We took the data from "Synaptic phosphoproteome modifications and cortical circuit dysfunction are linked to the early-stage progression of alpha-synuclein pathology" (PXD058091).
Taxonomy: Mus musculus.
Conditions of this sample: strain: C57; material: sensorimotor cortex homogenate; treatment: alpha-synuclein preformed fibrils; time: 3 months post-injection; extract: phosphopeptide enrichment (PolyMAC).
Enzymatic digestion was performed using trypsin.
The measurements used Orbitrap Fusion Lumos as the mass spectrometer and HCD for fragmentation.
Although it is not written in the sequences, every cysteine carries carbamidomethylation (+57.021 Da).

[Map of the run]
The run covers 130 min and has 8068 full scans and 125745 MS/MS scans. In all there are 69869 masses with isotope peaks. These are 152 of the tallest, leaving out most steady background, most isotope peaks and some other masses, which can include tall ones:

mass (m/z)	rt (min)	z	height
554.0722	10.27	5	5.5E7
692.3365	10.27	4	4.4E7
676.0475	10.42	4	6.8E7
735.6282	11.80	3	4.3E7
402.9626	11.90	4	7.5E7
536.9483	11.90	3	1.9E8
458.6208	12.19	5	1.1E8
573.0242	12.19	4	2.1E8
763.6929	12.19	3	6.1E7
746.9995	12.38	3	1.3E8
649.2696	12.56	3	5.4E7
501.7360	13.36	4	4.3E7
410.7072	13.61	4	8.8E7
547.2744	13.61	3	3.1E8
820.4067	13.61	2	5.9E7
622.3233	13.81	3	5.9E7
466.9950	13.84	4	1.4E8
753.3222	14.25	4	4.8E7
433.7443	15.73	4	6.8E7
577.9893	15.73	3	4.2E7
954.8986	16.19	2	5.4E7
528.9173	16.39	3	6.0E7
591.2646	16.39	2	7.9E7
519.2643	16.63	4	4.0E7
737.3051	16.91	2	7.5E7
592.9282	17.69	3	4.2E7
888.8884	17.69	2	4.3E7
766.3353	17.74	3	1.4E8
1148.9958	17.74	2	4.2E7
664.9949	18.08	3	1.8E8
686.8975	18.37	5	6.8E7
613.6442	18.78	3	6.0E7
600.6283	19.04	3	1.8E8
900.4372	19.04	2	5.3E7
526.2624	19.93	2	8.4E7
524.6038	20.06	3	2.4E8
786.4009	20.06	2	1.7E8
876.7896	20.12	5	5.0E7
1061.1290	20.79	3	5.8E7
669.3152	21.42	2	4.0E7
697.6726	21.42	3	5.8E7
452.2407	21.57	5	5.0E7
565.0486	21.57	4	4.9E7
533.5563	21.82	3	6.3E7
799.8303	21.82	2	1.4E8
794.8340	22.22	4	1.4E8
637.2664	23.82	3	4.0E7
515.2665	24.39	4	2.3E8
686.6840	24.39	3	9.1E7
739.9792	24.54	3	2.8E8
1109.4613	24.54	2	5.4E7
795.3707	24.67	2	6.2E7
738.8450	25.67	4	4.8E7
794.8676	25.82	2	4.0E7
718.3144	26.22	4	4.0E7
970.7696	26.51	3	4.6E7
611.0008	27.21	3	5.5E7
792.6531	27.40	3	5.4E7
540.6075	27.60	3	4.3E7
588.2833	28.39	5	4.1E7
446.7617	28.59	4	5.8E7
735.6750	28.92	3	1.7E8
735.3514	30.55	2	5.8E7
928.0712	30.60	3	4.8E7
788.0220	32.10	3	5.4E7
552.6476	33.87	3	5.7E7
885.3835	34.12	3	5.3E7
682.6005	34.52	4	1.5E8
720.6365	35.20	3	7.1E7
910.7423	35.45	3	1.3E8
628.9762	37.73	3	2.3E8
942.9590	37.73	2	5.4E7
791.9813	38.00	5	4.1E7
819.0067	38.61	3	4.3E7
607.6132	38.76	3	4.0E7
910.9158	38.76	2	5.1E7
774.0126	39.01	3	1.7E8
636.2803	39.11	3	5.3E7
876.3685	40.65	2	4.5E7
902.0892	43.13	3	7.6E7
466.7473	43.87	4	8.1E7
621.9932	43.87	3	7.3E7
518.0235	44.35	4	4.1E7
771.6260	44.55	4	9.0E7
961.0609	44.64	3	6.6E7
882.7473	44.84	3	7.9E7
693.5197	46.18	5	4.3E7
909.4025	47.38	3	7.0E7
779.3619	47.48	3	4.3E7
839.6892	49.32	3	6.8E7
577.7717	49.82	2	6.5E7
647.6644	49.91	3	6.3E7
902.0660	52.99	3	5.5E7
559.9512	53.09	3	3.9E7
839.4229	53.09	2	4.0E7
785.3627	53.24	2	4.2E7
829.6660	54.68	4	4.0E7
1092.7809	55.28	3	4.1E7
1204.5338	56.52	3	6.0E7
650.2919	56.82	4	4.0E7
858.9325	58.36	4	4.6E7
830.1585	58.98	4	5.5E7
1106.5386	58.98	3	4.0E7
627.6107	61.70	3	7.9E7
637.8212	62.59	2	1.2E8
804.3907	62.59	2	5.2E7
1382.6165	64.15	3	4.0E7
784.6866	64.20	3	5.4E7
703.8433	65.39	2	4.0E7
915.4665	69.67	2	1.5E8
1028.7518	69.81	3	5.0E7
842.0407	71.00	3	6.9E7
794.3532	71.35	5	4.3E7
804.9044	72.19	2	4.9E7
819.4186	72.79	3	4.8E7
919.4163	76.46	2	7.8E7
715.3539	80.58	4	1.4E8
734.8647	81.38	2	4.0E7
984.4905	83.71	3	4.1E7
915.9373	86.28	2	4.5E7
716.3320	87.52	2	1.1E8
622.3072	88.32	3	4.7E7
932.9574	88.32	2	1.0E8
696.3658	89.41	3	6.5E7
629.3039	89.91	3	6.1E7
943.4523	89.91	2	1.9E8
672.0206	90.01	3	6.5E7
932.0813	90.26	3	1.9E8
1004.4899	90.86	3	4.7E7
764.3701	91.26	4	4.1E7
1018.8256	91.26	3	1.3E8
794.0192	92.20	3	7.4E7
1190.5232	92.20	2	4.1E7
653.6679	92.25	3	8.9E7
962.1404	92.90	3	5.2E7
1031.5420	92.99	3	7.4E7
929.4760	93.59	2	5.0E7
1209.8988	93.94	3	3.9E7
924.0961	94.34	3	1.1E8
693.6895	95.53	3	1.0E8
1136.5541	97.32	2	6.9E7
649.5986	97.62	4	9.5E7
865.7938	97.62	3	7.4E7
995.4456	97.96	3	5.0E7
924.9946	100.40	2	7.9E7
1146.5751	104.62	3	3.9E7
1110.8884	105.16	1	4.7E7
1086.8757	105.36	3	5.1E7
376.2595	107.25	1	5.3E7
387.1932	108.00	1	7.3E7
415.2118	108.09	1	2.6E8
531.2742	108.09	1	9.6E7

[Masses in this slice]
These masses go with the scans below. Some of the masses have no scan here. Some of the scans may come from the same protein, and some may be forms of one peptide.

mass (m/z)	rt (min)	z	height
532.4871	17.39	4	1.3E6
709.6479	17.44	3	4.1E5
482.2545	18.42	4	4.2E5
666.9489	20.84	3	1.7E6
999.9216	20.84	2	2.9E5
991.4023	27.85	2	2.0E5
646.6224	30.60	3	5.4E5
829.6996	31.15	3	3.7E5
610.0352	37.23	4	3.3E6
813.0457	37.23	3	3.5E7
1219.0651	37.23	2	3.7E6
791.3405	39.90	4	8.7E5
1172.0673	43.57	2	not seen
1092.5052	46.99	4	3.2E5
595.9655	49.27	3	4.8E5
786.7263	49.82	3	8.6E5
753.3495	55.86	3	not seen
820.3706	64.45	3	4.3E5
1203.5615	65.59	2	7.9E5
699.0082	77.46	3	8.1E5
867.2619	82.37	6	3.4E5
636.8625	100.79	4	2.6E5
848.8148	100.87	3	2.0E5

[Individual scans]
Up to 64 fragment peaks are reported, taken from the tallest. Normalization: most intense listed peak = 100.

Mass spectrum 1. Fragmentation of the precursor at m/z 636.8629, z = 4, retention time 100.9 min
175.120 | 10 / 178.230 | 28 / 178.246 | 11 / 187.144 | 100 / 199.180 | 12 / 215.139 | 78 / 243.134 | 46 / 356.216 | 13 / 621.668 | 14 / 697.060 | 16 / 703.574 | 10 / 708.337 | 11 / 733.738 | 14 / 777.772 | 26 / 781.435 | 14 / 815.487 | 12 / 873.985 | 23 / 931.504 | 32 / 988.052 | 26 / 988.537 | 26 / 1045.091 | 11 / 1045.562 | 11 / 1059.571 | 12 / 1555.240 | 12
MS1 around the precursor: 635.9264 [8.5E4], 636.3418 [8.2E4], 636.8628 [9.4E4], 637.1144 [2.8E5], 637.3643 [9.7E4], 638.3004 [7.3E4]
Peak assignments:
mz,ion
187.144,a(2)
215.139,b(2)
243.134,LE internal
931.504,y(16)(2+)
988.052,y(17)(2+)
873.985,y(15)(2+)
781.435,y(13)(2+)
356.216,LLE internal
1059.571,y(9)
Candidates, best first:
1. TLLEILDGKIFELTELRDNLAK | 90%
From: Homer protein homolog 1 (Homer1, Q9Z2Y3)

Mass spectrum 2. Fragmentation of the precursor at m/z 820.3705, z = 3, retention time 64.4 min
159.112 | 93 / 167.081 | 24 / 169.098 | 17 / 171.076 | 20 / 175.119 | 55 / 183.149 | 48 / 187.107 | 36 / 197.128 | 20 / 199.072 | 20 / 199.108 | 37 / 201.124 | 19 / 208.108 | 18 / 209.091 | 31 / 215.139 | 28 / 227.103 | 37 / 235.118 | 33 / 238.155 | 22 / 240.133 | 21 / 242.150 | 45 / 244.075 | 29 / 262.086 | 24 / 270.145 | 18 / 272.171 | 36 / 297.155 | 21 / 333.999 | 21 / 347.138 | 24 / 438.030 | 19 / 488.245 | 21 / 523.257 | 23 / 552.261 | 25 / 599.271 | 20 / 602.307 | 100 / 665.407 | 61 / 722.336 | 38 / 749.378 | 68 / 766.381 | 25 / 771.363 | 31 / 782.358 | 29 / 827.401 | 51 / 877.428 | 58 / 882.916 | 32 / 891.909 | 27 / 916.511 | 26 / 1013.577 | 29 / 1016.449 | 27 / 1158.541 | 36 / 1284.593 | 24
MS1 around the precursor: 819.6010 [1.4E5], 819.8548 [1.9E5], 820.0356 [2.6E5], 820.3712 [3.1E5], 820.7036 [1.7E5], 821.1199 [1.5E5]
Peak assignments:
mz,ion
602.307,y(5)
159.112,a(2)
749.378,y(6)
877.428,y(7)
175.119,y(1)
187.107,b(2)
1158.541,y(10)
347.138,b(3)
169.098,b(2)-H2O
Candidates, best first:
1. SVCTLQIT(+79.97)DTTGSHQFPAMQR selected as M+1 | 30%
2. SVCTLQITDT(+79.97)TGSHQFPAMQR selected as M+1 | 20%
3. SVCTLQITDTT(+79.97)GSHQFPAMQR selected as M+1 | 20%
4. SVCT(+79.97)LQITDTTGSHQFPAMQR selected as M+1 | 15%
The doubt is over which residue is modified.
From: GTP-binding protein Di-Ras1 (Diras1, Q91Z61)

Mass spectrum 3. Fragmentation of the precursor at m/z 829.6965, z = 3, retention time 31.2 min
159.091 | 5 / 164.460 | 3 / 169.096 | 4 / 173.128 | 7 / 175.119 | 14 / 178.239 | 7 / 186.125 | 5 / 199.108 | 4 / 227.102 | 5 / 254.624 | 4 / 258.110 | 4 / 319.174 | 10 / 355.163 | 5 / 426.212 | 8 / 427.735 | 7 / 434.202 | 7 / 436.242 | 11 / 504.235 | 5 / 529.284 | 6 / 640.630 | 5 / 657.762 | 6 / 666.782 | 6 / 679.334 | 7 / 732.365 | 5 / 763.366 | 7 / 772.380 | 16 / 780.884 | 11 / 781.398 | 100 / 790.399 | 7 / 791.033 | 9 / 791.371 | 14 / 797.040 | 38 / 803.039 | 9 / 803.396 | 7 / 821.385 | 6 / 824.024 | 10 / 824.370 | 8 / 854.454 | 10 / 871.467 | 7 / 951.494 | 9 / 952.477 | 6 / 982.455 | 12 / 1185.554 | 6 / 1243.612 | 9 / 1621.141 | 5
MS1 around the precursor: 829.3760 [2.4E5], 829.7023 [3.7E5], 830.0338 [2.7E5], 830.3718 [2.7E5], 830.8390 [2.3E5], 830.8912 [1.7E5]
Peak assignments:
mz,ion
797.040,precursor-H3PO4(3+)
772.380,y(15)(2+)
175.119,y(1)
982.455,y(19)(2+)
436.242,y(8)(2+)
854.454,y(8)-NH3
824.024,precursor-NH3(3+)
1243.612,y(11)
426.212,b(4)-H3PO4
427.735,y(8)-NH3(2+)
679.334,y(13)(2+)
763.366,y(15)-H2O(2+)
871.467,y(8)
666.782,b(14)-H3PO4(2+)
529.284,y(9)(2+)
159.091,W immonium
Candidates, best first:
1. EARS(+79.97)PGHEGEGGGEWPGISGERR | 90%
From: non-specific serine/threonine protein kinase (Lmtk3, A0A3B2WCD2)

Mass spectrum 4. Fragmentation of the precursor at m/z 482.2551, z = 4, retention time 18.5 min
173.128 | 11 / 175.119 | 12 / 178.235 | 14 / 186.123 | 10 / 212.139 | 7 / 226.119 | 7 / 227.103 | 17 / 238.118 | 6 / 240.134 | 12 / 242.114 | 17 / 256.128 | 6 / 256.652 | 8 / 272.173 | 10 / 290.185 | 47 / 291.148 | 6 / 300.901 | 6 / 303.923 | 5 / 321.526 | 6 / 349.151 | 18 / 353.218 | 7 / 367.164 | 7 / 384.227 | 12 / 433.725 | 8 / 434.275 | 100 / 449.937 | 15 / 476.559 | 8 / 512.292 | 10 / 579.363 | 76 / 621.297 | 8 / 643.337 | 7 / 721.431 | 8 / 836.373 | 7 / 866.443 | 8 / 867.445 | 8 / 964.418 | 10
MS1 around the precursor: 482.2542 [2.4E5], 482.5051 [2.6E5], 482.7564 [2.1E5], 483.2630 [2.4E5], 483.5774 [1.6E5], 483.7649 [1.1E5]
Peak assignments:
mz,ion
579.363,y(5)
290.185,y(5)(2+)
227.103,PE internal
175.119,y(1)
384.227,PGTK internal
964.418,b(8)
186.123,b(2)
512.292,b(5)-H3PO4
272.173,y(2)
867.445,b(16)-H2O(2+)
866.443,b(8)-H3PO4
256.652,b(5)-H3PO4(2+)
433.725,b(8)-H3PO4(2+)
836.373,b(7)
226.119,QP internal
256.128,PGT internal
238.118,PGT-H2O internal
321.526,y(9)(3+)
Candidates, best first:
1. GKTRS(+79.97)PEQPGTKPPLPR | 80%
2. GKT(+79.97)RSPEQPGTKPPLPR | 10%
The doubt is over which residue is modified.
From: Capping protein inhibiting regulator of actin like (Cracdl, E9Q3M9)

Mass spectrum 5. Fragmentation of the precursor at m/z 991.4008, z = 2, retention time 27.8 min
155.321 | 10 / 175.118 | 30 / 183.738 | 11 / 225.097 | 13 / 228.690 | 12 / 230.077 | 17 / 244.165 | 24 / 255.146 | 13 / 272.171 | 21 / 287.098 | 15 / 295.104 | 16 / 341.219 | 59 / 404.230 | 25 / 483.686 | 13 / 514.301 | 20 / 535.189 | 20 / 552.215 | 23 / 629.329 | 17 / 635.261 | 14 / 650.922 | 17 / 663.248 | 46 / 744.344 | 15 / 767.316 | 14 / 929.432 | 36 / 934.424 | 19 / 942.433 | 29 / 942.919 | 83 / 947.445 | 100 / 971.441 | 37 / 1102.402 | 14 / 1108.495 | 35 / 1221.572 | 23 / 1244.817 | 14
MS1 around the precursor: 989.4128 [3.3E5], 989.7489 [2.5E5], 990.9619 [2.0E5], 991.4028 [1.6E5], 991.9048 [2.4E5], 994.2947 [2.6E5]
Peak assignments:
mz,ion
663.248,b(7)
971.441,y(9)-H3PO4
1108.495,y(10)-H3PO4
175.118,y(1)
1221.572,y(11)-H3PO4
272.171,y(2)
514.301,y(4)
535.189,b(6)
629.329,y(5)
230.077,GGD internal
744.344,y(6)
287.098,GGGD internal
255.146,y(2)-NH3
Candidates, best first:
1. (-17.03)-QGGGDHQIHSAS(+79.97)DDEIPR | 70%
2. (-17.03)-QGGGDHQIHS(+79.97)ASDDEIPR | 20%
The doubt is over which residue is modified.
From: BTB/POZ domain-containing protein 8 (Btbd8, D3YUB6)

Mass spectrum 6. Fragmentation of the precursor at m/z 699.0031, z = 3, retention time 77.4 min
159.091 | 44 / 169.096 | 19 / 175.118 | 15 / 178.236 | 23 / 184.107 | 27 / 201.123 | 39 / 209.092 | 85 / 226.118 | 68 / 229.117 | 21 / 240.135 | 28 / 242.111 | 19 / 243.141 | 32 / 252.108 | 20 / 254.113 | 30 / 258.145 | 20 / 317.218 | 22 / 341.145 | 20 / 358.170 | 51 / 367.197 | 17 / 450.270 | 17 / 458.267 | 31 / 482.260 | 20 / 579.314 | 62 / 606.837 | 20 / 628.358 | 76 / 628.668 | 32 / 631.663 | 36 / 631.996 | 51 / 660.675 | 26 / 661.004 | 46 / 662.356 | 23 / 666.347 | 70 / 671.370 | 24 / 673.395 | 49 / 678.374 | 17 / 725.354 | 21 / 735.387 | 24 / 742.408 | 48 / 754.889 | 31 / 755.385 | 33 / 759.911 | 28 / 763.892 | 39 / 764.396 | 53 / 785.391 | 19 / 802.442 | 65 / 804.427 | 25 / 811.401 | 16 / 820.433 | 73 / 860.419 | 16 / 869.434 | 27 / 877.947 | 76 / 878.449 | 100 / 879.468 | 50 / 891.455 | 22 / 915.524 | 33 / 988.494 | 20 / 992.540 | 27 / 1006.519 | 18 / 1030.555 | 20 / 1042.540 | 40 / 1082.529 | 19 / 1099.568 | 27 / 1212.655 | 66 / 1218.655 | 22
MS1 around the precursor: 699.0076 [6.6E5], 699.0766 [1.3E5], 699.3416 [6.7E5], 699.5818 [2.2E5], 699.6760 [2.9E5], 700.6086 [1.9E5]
Peak assignments:
mz,ion
878.449,y(15)-H3PO4(2+) 13C
877.947,y(15)-H3PO4(2+)
820.433,y(14)-H3PO4(2+)
666.347,precursor-H3PO4(3+)
226.118,b(2)-NH3
1212.655,y(10)-H3PO4
802.442,y(6)
764.396,y(13)-H3PO4(2+) 13C
358.170,b(3)
673.395,y(5)
763.892,y(13)-H3PO4(2+)
915.524,y(7)
243.141,b(2)
458.267,y(7)(2+)
869.434,y(14)(2+)
1099.568,y(9)-H3PO4
258.145,y(2)-H2O
341.145,b(3)-NH3
1030.555,y(8)
606.837,y(10)-H3PO4(2+)
785.391,b(7)
1082.529,b(10)-H3PO4
860.419,y(14)-H2O(2+)
Candidates, best first:
1. NKDLEGQLS(+79.97)DLEQRLEK | 90%
From: Homer protein homolog 1 (Homer1, Q9Z2Y3)

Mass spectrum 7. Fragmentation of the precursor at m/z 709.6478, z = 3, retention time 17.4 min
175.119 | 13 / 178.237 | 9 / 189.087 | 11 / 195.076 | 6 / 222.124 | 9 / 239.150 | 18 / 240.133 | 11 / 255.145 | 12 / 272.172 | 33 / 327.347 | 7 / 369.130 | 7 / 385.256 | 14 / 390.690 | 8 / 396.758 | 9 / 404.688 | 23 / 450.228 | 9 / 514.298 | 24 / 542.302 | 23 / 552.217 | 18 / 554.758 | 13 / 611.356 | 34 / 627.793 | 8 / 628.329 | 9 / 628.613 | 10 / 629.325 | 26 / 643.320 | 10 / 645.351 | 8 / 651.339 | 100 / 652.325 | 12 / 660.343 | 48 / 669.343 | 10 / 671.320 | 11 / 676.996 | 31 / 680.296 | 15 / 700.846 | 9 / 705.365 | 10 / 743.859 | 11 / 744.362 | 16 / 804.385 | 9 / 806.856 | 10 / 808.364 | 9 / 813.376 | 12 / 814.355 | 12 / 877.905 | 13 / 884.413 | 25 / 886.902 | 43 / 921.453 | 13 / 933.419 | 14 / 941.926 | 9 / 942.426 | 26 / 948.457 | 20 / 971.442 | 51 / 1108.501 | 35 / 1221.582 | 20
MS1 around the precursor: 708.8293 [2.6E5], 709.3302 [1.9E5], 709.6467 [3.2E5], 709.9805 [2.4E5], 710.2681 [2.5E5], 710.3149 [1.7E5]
Peak assignments:
mz,ion
971.442,y(9)-H3PO4
886.902,y(17)-H3PO4(2+)
1108.501,y(10)-H3PO4
272.172,y(2)
629.325,y(5)
884.413,y(8)-H3PO4
514.298,y(4)
404.688,b(8)(2+)
1221.582,y(11)-H3PO4
239.150,b(2)-H2O
744.362,y(13)-H3PO4(2+) 13C
385.256,y(3)
921.453,b(9)
554.758,y(10)-H3PO4(2+)
175.119,y(1)
255.145,y(2)-NH3
813.376,y(7)-H3PO4
240.133,b(2)-NH3
743.859,y(13)-H3PO4(2+)
808.364,b(8)
Candidates, best first:
1. KQGGGDHQIHSAS(+79.97)DDEIPR | 95%
From: BTB/POZ domain-containing protein 8 (Btbd8, D3YUB6)

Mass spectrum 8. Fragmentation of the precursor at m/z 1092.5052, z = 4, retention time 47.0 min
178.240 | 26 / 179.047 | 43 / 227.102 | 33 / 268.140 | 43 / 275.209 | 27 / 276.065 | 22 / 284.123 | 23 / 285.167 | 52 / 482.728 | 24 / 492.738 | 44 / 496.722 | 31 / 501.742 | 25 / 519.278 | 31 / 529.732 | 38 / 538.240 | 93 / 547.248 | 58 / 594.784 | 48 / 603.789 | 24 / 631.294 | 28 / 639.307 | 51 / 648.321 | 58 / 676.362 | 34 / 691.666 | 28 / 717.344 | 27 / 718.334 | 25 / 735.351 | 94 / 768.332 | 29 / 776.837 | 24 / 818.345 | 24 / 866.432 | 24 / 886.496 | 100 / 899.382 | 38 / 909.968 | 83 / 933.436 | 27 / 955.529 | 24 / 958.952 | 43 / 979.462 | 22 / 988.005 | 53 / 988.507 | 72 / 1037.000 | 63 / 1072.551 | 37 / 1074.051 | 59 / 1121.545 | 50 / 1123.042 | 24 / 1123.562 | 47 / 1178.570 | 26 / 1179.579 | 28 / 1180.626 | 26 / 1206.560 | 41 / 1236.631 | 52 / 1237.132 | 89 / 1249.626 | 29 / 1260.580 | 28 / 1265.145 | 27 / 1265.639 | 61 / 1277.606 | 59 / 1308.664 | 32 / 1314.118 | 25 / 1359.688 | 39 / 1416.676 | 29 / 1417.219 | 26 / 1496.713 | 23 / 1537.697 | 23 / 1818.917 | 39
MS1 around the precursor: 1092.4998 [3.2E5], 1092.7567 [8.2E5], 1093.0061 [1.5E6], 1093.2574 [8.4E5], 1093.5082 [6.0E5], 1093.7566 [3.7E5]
Peak assignments:
mz,ion
886.496,y(8)
735.351,b(6)
538.240,b(9)-H2O(2+)
1237.132,y(22)-H3PO4(2+) 13C
909.968,y(16)-H3PO4(2+)
1265.639,y(23)-H3PO4(2+) 13C
1277.606,b(11)
1074.051,y(19)-H3PO4(2+)
648.321,b(5)
547.248,b(9)(2+)
285.167,b(2)
1236.631,y(22)-H3PO4(2+)
639.307,b(11)(2+)
594.784,b(10)-H2O(2+)
958.952,y(16)(2+)
268.140,b(2)-NH3
1206.560,b(10)
1818.917,y(16)-H3PO4
899.382,b(16)(2+)
676.362,y(6)
227.102,PE internal
1308.664,y(24)-H3PO4(2+)
519.278,b(4)
496.722,b(8)(2+)
768.332,b(13)-NH3(2+)
631.294,b(5)-NH3
1260.580,b(11)-NH3
1179.579,a(10) 13C
717.344,b(6)-H2O
1265.145,y(23)-H3PO4(2+)
275.209,y(2)
1178.570,a(10)
1180.626,y(11)-H3PO4
718.334,b(6)-NH3
1314.118,y(23)(2+)
818.345,b(14)-H2O(2+)
776.837,b(13)(2+)
1123.042,y(19)(2+)
955.529,y(9)-H3PO4
603.789,b(10)(2+)
1496.713,y(27)-H3PO4(2+)
284.123,GPE internal
276.065,CD internal
Candidates, best first:
1. QRPHESPCTLACDTSGPEVSQIPCRPQPQS(+79.97)PLGSQEKK | 98%
From: BTB/POZ domain-containing protein 8 (Btbd8, D3YUB6)

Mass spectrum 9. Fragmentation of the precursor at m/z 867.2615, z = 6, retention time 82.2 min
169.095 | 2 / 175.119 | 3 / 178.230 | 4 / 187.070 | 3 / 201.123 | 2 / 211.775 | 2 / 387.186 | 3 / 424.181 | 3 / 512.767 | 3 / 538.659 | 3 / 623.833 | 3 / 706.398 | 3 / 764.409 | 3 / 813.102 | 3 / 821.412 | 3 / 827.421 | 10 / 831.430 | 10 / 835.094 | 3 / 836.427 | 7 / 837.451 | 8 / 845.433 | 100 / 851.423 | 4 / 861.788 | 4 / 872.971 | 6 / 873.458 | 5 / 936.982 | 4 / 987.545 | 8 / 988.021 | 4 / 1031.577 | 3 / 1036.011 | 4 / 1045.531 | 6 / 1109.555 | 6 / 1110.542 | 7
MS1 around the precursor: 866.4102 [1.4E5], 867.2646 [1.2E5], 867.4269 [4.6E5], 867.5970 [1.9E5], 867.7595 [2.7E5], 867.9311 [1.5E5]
Peak assignments: -
Candidates, best first: unidentified

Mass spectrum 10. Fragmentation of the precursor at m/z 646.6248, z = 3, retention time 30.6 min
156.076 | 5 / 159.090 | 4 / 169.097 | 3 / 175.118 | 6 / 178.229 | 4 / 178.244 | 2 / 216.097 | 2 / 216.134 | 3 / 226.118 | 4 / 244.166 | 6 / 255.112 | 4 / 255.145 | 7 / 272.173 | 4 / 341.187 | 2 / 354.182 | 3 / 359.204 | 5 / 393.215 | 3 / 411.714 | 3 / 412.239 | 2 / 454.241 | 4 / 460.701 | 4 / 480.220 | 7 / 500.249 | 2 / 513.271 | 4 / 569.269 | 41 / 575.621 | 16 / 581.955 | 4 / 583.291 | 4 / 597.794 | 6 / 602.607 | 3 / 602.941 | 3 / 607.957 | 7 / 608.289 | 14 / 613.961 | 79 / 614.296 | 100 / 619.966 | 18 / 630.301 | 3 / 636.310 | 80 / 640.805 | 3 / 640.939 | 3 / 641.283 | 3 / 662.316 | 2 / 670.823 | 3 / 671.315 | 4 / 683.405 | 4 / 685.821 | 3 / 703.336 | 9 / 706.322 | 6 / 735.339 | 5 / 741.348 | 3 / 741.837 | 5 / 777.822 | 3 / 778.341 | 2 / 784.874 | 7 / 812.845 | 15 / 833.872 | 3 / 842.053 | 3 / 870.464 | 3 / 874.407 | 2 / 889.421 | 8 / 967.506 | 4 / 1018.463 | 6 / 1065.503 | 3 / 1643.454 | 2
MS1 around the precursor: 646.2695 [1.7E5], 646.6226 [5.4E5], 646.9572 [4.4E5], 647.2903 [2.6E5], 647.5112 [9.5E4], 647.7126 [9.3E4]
Peak assignments:
mz,ion
614.296,precursor-H3PO4(3+) 13C
636.310,y(11)(2+)
613.961,precursor-H3PO4(3+)
569.269,b(5)-H3PO4
703.336,y(7)
889.421,y(8)
784.874,y(14)-H3PO4(2+)
255.145,y(2)-NH3
1018.463,y(9)
597.794,b(10)-H3PO4(2+)
175.118,y(1)
735.339,y(13)-H3PO4(2+)
359.204,y(3)
460.701,b(7)(2+)
272.173,y(2)
159.090,W immonium
255.112,b(2)-NH3
741.348,b(13)-H3PO4(2+)
670.823,y(12)-H3PO4(2+)
640.939,precursor-NH3(3+)
833.872,y(14)(2+)
354.182,b(3)-NH3
411.714,b(7)-H3PO4(2+)
216.097,GGT internal
341.187,y(3)-H2O
500.249,b(4)
Candidates, best first:
1. DRVES(+79.97)PREWGGTESPR | 99%
From: non-specific serine/threonine protein kinase (Lmtk3, A0A3B2WCD2)

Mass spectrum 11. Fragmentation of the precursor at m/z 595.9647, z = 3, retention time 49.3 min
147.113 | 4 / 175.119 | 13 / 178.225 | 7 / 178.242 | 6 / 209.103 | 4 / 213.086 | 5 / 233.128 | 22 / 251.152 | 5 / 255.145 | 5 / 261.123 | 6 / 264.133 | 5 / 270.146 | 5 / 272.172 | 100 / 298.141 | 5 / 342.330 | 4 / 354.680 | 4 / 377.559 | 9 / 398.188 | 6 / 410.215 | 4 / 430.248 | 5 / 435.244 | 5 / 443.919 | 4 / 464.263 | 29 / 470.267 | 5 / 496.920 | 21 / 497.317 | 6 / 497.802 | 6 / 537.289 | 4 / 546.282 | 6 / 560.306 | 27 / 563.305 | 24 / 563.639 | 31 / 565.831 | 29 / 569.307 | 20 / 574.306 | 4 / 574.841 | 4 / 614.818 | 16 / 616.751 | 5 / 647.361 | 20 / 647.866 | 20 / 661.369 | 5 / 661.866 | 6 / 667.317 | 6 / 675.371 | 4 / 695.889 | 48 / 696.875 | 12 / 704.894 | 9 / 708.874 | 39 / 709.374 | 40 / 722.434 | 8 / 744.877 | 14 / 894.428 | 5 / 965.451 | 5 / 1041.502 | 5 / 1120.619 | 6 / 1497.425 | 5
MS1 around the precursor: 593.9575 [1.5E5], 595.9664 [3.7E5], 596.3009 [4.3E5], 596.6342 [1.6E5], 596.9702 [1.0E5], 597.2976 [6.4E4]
Peak assignments:
mz,ion
272.172,y(2)
695.889,y(12)-H3PO4(2+)
709.374,b(13)-H3PO4(2+) 13C
708.874,b(13)-H3PO4(2+)
563.639,precursor-H3PO4(3+) 13C
565.831,y(10)-H3PO4(2+)
563.305,precursor-H3PO4(3+)
233.128,PY-CO internal
496.920,y(12)(3+)
647.361,y(11)-H3PO4(2+)
647.866,y(11)-H3PO4(2+) 13C
614.818,y(10)(2+)
744.877,y(12)(2+)
175.119,y(1)
546.282,y(9)(2+)
261.123,PY internal
965.451,b(9)
894.428,b(8)
255.145,y(2)-NH3
298.141,b(3)
270.146,a(3)
537.289,y(9)-H2O(2+)
354.680,y(5)(2+)
Candidates, best first:
1. (-17.03)-QSVPYHQAALLRS(+79.97)PR | 99%
From: Junctophilin-4 (Jph4, Q80WT0)

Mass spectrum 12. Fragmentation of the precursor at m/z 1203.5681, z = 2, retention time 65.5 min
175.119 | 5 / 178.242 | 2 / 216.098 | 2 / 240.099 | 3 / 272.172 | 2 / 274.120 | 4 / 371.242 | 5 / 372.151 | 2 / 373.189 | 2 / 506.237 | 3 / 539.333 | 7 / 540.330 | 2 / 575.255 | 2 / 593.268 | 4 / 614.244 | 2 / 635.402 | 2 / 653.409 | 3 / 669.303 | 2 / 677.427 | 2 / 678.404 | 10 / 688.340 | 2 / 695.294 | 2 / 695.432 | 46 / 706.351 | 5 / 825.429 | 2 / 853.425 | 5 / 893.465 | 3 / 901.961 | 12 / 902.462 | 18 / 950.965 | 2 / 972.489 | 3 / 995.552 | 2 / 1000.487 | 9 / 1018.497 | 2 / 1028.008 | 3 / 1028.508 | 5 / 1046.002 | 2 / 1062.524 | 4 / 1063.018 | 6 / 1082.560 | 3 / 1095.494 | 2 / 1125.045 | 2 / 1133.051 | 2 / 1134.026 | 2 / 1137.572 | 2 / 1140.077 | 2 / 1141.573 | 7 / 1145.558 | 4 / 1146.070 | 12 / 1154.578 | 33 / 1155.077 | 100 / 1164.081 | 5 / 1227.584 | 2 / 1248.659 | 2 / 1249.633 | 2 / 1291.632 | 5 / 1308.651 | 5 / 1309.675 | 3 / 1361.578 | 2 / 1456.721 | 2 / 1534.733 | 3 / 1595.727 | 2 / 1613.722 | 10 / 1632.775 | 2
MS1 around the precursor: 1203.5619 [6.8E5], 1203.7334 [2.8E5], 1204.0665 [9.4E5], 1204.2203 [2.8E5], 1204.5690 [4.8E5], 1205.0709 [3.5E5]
Peak assignments:
mz,ion
695.432,y(6)
1154.578,precursor-H3PO4(2+)
902.462,y(16)(2+) 13C
901.961,y(16)(2+)
678.404,y(6)-NH3
1613.722,b(15)-H3PO4
1000.487,b(9)-H3PO4
1063.018,y(19)-H3PO4(2+) 13C
1028.508,y(18)(2+) 13C
1291.632,y(12)-NH3
853.425,b(8)-H3PO4
706.351,b(7)-H3PO4
371.242,y(3)
175.119,y(1)
1308.651,y(12)
593.268,b(6)-H3PO4
1062.524,y(19)-H3PO4(2+)
893.465,y(16)-NH3(2+)
506.237,b(5)-H3PO4
1028.008,y(18)(2+)
1082.560,y(10)
950.965,y(17)-NH3(2+)
614.244,PESGQD internal
995.552,y(9)
Candidates, best first:
1. ALS(+79.97)HDSIFFPESGQDPARPVR | 98%
From: Capping protein inhibiting regulator of actin like (Cracdl, E9Q3M9)

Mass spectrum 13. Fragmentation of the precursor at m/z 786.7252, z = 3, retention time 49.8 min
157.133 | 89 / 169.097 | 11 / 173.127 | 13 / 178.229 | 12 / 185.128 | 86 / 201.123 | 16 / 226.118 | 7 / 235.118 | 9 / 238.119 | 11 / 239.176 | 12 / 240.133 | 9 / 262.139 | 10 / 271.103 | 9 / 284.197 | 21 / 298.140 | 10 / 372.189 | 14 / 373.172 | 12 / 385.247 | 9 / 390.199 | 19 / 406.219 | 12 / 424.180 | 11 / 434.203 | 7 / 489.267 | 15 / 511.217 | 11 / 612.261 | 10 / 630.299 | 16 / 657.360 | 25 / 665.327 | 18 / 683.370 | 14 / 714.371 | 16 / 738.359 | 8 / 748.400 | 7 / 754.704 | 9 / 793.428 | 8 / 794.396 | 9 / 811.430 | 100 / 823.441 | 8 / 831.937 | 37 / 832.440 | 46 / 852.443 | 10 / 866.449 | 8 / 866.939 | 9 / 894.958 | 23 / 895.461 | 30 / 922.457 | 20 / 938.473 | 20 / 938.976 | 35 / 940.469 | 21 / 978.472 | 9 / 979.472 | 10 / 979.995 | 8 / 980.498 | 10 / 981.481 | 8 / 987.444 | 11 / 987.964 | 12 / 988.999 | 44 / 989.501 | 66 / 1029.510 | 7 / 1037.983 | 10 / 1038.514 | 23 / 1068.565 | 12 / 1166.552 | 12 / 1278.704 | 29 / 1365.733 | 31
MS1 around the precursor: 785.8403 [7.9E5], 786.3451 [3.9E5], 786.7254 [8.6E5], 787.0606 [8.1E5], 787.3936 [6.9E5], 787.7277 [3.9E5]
Peak assignments:
mz,ion
811.430,y(8)
157.133,a(2)
185.128,b(2)
989.501,y(20)-H3PO4(2+) 13C
832.440,y(16)(2+) 13C
988.999,y(20)-H3PO4(2+)
831.937,y(16)(2+)
938.976,y(19)-H3PO4(2+) 13C
1365.733,y(13)
895.461,y(18)-H3PO4(2+) 13C
1278.704,y(12)
657.360,y(6)
894.958,y(18)-H3PO4(2+)
284.197,b(3)
940.469,y(9)
938.473,y(19)-H3PO4(2+)
922.457,y(9)-H2O
390.199,y(3)
201.123,VT internal
714.371,y(7)
489.267,y(4)
683.370,y(13)(2+)
372.189,y(3)-H2O
173.127,VT-CO internal
406.219,y(8)(2+)
1068.565,y(10)
373.172,y(3)-NH3
169.097,PA internal
1037.983,y(20)(2+)
262.139,y(2)
298.140,PAE internal
794.396,y(8)-NH3
385.247,b(4)
866.449,y(17)-H3PO4(2+)
226.118,GPA internal
Candidates, best first:
1. ALVTSGS(+79.97)PAESPLKEPGPAVQDK | 99%
From: Capping protein inhibiting regulator of actin like (Cracdl, E9Q3M9)

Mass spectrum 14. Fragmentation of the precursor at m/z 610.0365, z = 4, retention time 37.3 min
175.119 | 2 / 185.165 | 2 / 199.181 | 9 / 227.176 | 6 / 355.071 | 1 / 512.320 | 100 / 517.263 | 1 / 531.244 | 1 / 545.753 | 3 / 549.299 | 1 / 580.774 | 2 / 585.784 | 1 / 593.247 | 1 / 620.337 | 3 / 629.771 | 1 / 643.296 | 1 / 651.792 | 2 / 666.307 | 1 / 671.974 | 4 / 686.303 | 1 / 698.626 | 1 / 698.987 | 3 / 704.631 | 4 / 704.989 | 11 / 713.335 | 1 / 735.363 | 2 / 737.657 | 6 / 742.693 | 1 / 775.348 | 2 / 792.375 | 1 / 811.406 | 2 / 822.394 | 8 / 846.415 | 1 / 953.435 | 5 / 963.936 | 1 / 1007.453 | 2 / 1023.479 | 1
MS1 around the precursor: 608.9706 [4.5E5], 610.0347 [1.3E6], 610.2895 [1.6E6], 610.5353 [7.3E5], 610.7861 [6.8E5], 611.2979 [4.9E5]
Peak assignments:
mz,ion
199.181,a(2)
822.394,y(8)
737.657,y(20)(3+)
227.176,b(2)
953.435,y(9)
704.631,y(19)(3+)
620.337,y(6)
545.753,y(10)(2+)
651.792,y(12)(2+)
1007.453,y(19)-H3PO4(2+)
175.119,y(1)
735.363,y(7)
775.348,y(21)(3+)
549.299,y(5)
963.936,y(18)-H3PO4(2+)
686.303,y(13)-H3PO4(2+)
Candidates, best first:
1. ILVSSSRPQS(+79.97)PDHMSDASISSR | 90%
From: Capping protein inhibiting regulator of actin like (Cracdl, E9Q3M9)

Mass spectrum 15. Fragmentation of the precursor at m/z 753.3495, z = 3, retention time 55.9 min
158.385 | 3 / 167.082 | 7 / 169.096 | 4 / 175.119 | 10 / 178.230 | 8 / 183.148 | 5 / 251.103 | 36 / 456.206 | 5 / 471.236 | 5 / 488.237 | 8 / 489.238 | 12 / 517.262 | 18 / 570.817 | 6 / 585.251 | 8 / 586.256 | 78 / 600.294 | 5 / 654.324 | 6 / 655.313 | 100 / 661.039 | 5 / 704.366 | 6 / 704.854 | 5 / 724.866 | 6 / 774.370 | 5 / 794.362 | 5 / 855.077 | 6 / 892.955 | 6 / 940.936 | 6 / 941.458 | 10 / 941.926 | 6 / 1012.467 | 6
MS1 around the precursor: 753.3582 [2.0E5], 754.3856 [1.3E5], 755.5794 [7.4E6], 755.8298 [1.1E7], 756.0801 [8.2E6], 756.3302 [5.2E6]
Peak assignments: -
Candidates, best first: unassigned

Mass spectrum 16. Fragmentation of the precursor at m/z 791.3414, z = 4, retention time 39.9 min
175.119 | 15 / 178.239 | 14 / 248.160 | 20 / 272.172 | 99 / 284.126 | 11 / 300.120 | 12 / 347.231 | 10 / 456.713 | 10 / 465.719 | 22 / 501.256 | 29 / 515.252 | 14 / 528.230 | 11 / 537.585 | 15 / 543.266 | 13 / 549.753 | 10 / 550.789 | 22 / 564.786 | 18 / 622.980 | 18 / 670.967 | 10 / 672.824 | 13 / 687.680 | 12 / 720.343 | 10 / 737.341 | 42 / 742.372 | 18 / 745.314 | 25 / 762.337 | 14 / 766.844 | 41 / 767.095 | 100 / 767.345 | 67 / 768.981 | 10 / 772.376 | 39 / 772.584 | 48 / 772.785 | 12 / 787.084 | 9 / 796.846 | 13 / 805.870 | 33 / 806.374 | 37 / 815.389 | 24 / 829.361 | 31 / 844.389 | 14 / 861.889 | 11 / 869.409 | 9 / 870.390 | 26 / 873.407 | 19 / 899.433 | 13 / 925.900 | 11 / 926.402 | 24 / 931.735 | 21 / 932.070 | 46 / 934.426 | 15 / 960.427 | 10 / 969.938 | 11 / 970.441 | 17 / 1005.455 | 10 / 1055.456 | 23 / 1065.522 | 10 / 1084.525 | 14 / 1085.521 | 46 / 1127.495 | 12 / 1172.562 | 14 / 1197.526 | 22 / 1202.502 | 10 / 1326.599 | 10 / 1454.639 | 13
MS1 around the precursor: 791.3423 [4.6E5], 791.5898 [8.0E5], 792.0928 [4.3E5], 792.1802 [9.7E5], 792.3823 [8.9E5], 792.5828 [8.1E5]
Peak assignments:
mz,ion
767.095,precursor-H3PO4(4+) 13C
272.172,y(2)
767.345,precursor-H3PO4(4+) 13C2
737.341,y(13)-H3PO4(2+)
766.844,precursor-H3PO4(4+)
806.374,y(14)-H3PO4(2+) 13C
805.870,y(14)-H3PO4(2+)
829.361,b(8)
870.390,y(15)-H3PO4(2+)
926.402,b(9)
1055.456,b(10)
1197.526,b(12)
970.441,y(17)-H3PO4(2+) 13C
175.119,y(1)
934.426,y(16)-H3PO4(2+)
844.389,y(7)-H3PO4
1454.639,b(14)
969.938,y(17)-H3PO4(2+)
528.230,b(10)(2+)
284.126,GPE internal
1005.455,y(18)-H3PO4(2+)
787.084,precursor-NH3(4+)
Candidates, best first:
1. GEGGREWGPEAAQEHGEATRDWTSES(+79.97)PR | 80%
2. GEGGREWGPEAAQEHGEATRDWTS(+79.97)ESPR | 5%
The doubt is over which residue is modified.
From: non-specific serine/threonine protein kinase (Lmtk3, A0A3B2WCD2)

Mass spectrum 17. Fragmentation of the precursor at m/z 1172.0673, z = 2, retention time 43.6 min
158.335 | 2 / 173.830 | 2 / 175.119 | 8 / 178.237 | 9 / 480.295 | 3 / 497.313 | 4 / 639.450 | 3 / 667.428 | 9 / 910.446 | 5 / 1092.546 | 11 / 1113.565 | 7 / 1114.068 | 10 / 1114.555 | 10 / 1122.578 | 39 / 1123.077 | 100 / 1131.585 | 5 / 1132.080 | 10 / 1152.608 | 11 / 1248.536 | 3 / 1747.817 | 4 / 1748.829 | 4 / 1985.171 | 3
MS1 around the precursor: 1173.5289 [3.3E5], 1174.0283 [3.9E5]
Peak assignments:
mz,ion
1123.077,precursor-H3PO4(2+) 13C
1122.578,precursor-H3PO4(2+)
1092.546,b(10)-H3PO4
1152.608,y(11)
667.428,y(6)
175.119,y(1)
910.446,b(8)
1748.829,b(17)-H3PO4 13C
1747.817,b(17)-H3PO4
497.313,y(4)
480.295,y(4)-NH3
Candidates, best first:
1. IMAPPERDLS(+79.97)PSEGDVAPPKR selected as M+1 | 90%
From: Capping protein inhibiting regulator of actin like (Cracdl, E9Q3M9)

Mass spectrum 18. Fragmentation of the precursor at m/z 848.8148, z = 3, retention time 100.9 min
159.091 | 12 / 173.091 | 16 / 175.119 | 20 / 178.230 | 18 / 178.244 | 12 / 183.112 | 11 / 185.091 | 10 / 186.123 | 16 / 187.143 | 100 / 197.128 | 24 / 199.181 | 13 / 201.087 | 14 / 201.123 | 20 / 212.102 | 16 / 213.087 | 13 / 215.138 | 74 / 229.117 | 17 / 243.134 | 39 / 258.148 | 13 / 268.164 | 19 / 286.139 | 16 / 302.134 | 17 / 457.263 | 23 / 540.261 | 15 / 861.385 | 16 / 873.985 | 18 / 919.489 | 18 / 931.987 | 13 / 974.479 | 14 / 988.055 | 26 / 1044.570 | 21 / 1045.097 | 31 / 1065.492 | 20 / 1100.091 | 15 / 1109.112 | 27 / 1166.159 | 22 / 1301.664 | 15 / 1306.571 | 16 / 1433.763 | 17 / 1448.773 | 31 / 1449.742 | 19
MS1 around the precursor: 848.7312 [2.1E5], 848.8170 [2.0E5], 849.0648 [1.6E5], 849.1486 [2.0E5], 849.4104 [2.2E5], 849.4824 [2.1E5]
The same neutral mass as scan 1, at another charge and at about the same time. Recurring here: that scan's b(2), y(15)(2+) and y(17)(2+).
Peak assignments:
mz,ion
187.143,a(2)
215.138,b(2)
243.134,LE internal
1448.773,y(12)
1109.112,y(19)(2+)
988.055,y(17)(2+)
197.128,b(2)-H2O
457.263,b(4)
1044.570,y(18)(2+)
201.123,y(2)-NH3
873.985,y(15)(2+)
229.117,LD internal
186.123,GK internal
286.139,LDG internal
1100.091,y(19)-H2O(2+)
Candidates, best first:
1. TLLEILDGKIFELTELRDNLAK | 90%
From: Homer protein homolog 1 (Homer1, Q9Z2Y3)

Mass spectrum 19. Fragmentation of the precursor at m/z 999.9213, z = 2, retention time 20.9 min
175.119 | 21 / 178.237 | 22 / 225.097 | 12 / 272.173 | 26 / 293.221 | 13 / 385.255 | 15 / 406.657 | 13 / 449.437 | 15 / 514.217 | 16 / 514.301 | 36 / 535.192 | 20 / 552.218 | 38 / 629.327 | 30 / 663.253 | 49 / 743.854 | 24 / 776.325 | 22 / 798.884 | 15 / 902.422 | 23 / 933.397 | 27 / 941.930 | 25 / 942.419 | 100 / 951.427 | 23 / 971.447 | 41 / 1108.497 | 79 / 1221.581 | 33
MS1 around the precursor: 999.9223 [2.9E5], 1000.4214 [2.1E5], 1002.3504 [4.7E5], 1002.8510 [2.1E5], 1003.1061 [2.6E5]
Relative to scan 7, this peptide measures about 128.09 Da lighter. The peaks in common include that scan's y(1), y(2), y(3), y(4) and y(5).
Peak assignments:
mz,ion
1108.497,y(10)-H3PO4
663.253,b(7)-NH3
971.447,y(9)-H3PO4
552.218,b(6)
514.301,y(4)
1221.581,y(11)-H3PO4
629.327,y(5)
272.173,y(2)
743.854,y(13)-H3PO4(2+)
902.422,y(8)
175.119,y(1)
535.192,b(6)-NH3
385.255,y(3)
225.097,b(3)-H2O
Candidates, best first:
1. QGGGDHQIHS(+79.97)ASDDEIPR | 90%
2. QGGGDHQIHSAS(+79.97)DDEIPR | 10%
The doubt is over which residue is modified.
From: BTB/POZ domain-containing protein 8 (Btbd8, D3YUB6)

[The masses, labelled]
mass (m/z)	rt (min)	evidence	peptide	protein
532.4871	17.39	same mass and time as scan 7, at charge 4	KQGGGDHQIHSAS(+79.97)DDEIPR	Btbd8
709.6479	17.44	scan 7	KQGGGDHQIHSAS(+79.97)DDEIPR	Btbd8
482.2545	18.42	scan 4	GKTRS(+79.97)PEQPGTKPPLPR (site uncertain)	Cracdl
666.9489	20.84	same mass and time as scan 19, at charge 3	QGGGDHQIHS(+79.97)ASDDEIPR (site uncertain)	Btbd8
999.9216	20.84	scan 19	QGGGDHQIHS(+79.97)ASDDEIPR (site uncertain)	Btbd8
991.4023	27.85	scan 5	(-17.03)-QGGGDHQIHSAS(+79.97)DDEIPR (site uncertain)	Btbd8
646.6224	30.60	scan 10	DRVES(+79.97)PREWGGTESPR	Lmtk3
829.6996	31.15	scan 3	EARS(+79.97)PGHEGEGGGEWPGISGERR	Lmtk3
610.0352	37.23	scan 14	ILVSSSRPQS(+79.97)PDHMSDASISSR	Cracdl
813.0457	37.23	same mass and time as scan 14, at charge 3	ILVSSSRPQS(+79.97)PDHMSDASISSR	Cracdl
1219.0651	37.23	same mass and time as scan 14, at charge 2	ILVSSSRPQS(+79.97)PDHMSDASISSR	Cracdl
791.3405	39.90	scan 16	GEGGREWGPEAAQEHGEATRDWTSES(+79.97)PR (site uncertain)	Lmtk3
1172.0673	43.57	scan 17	IMAPPERDLS(+79.97)PSEGDVAPPKR selected as M+1	Cracdl
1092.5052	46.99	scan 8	QRPHESPCTLACDTSGPEVSQIPCRPQPQS(+79.97)PLGSQEKK	Btbd8
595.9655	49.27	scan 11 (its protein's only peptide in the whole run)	(-17.03)-QSVPYHQAALLRS(+79.97)PR	Jph4 (rests on one peptide)
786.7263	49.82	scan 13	ALVTSGS(+79.97)PAESPLKEPGPAVQDK	Cracdl
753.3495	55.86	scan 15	unlabelled	-
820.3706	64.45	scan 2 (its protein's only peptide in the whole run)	SVCTLQIT(+79.97)DTTGSHQFPAMQR selected as M+1 (site uncertain)	Diras1 (rests on one peptide)
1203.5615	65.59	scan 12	ALS(+79.97)HDSIFFPESGQDPARPVR	Cracdl
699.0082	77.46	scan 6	NKDLEGQLS(+79.97)DLEQRLEK	Homer1
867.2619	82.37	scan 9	unlabelled	-
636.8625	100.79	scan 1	TLLEILDGKIFELTELRDNLAK	Homer1
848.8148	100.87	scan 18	TLLEILDGKIFELTELRDNLAK	Homer1

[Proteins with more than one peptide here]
- Scans 1, 6 and 18: 2 peptides of Homer protein homolog 1 (Homer1, Q9Z2Y3). These scans cover residues 310-326 and 340-361 of its 366 residues.
- Scans 3, 10 and 16: 3 peptides of non-specific serine/threonine protein kinase (Lmtk3, A0A3B2WCD2). These scans cover residues 874-896, 926-953 and 1006-1021 of its 1446 residues.
- Scans 4, 12, 13, 14 and 17: 5 peptides of Capping protein inhibiting regulator of actin like (Cracdl, E9Q3M9). These scans cover residues 90-110, 180-201, 603-623, 724-746 and 957-973 of its 1175 residues.
- Scans 5, 7, 8 and 19: 3 peptides of BTB/POZ domain-containing protein 8 (Btbd8, D3YUB6). These scans cover residues 964-1001 and 1285-1303 of its 1751 residues.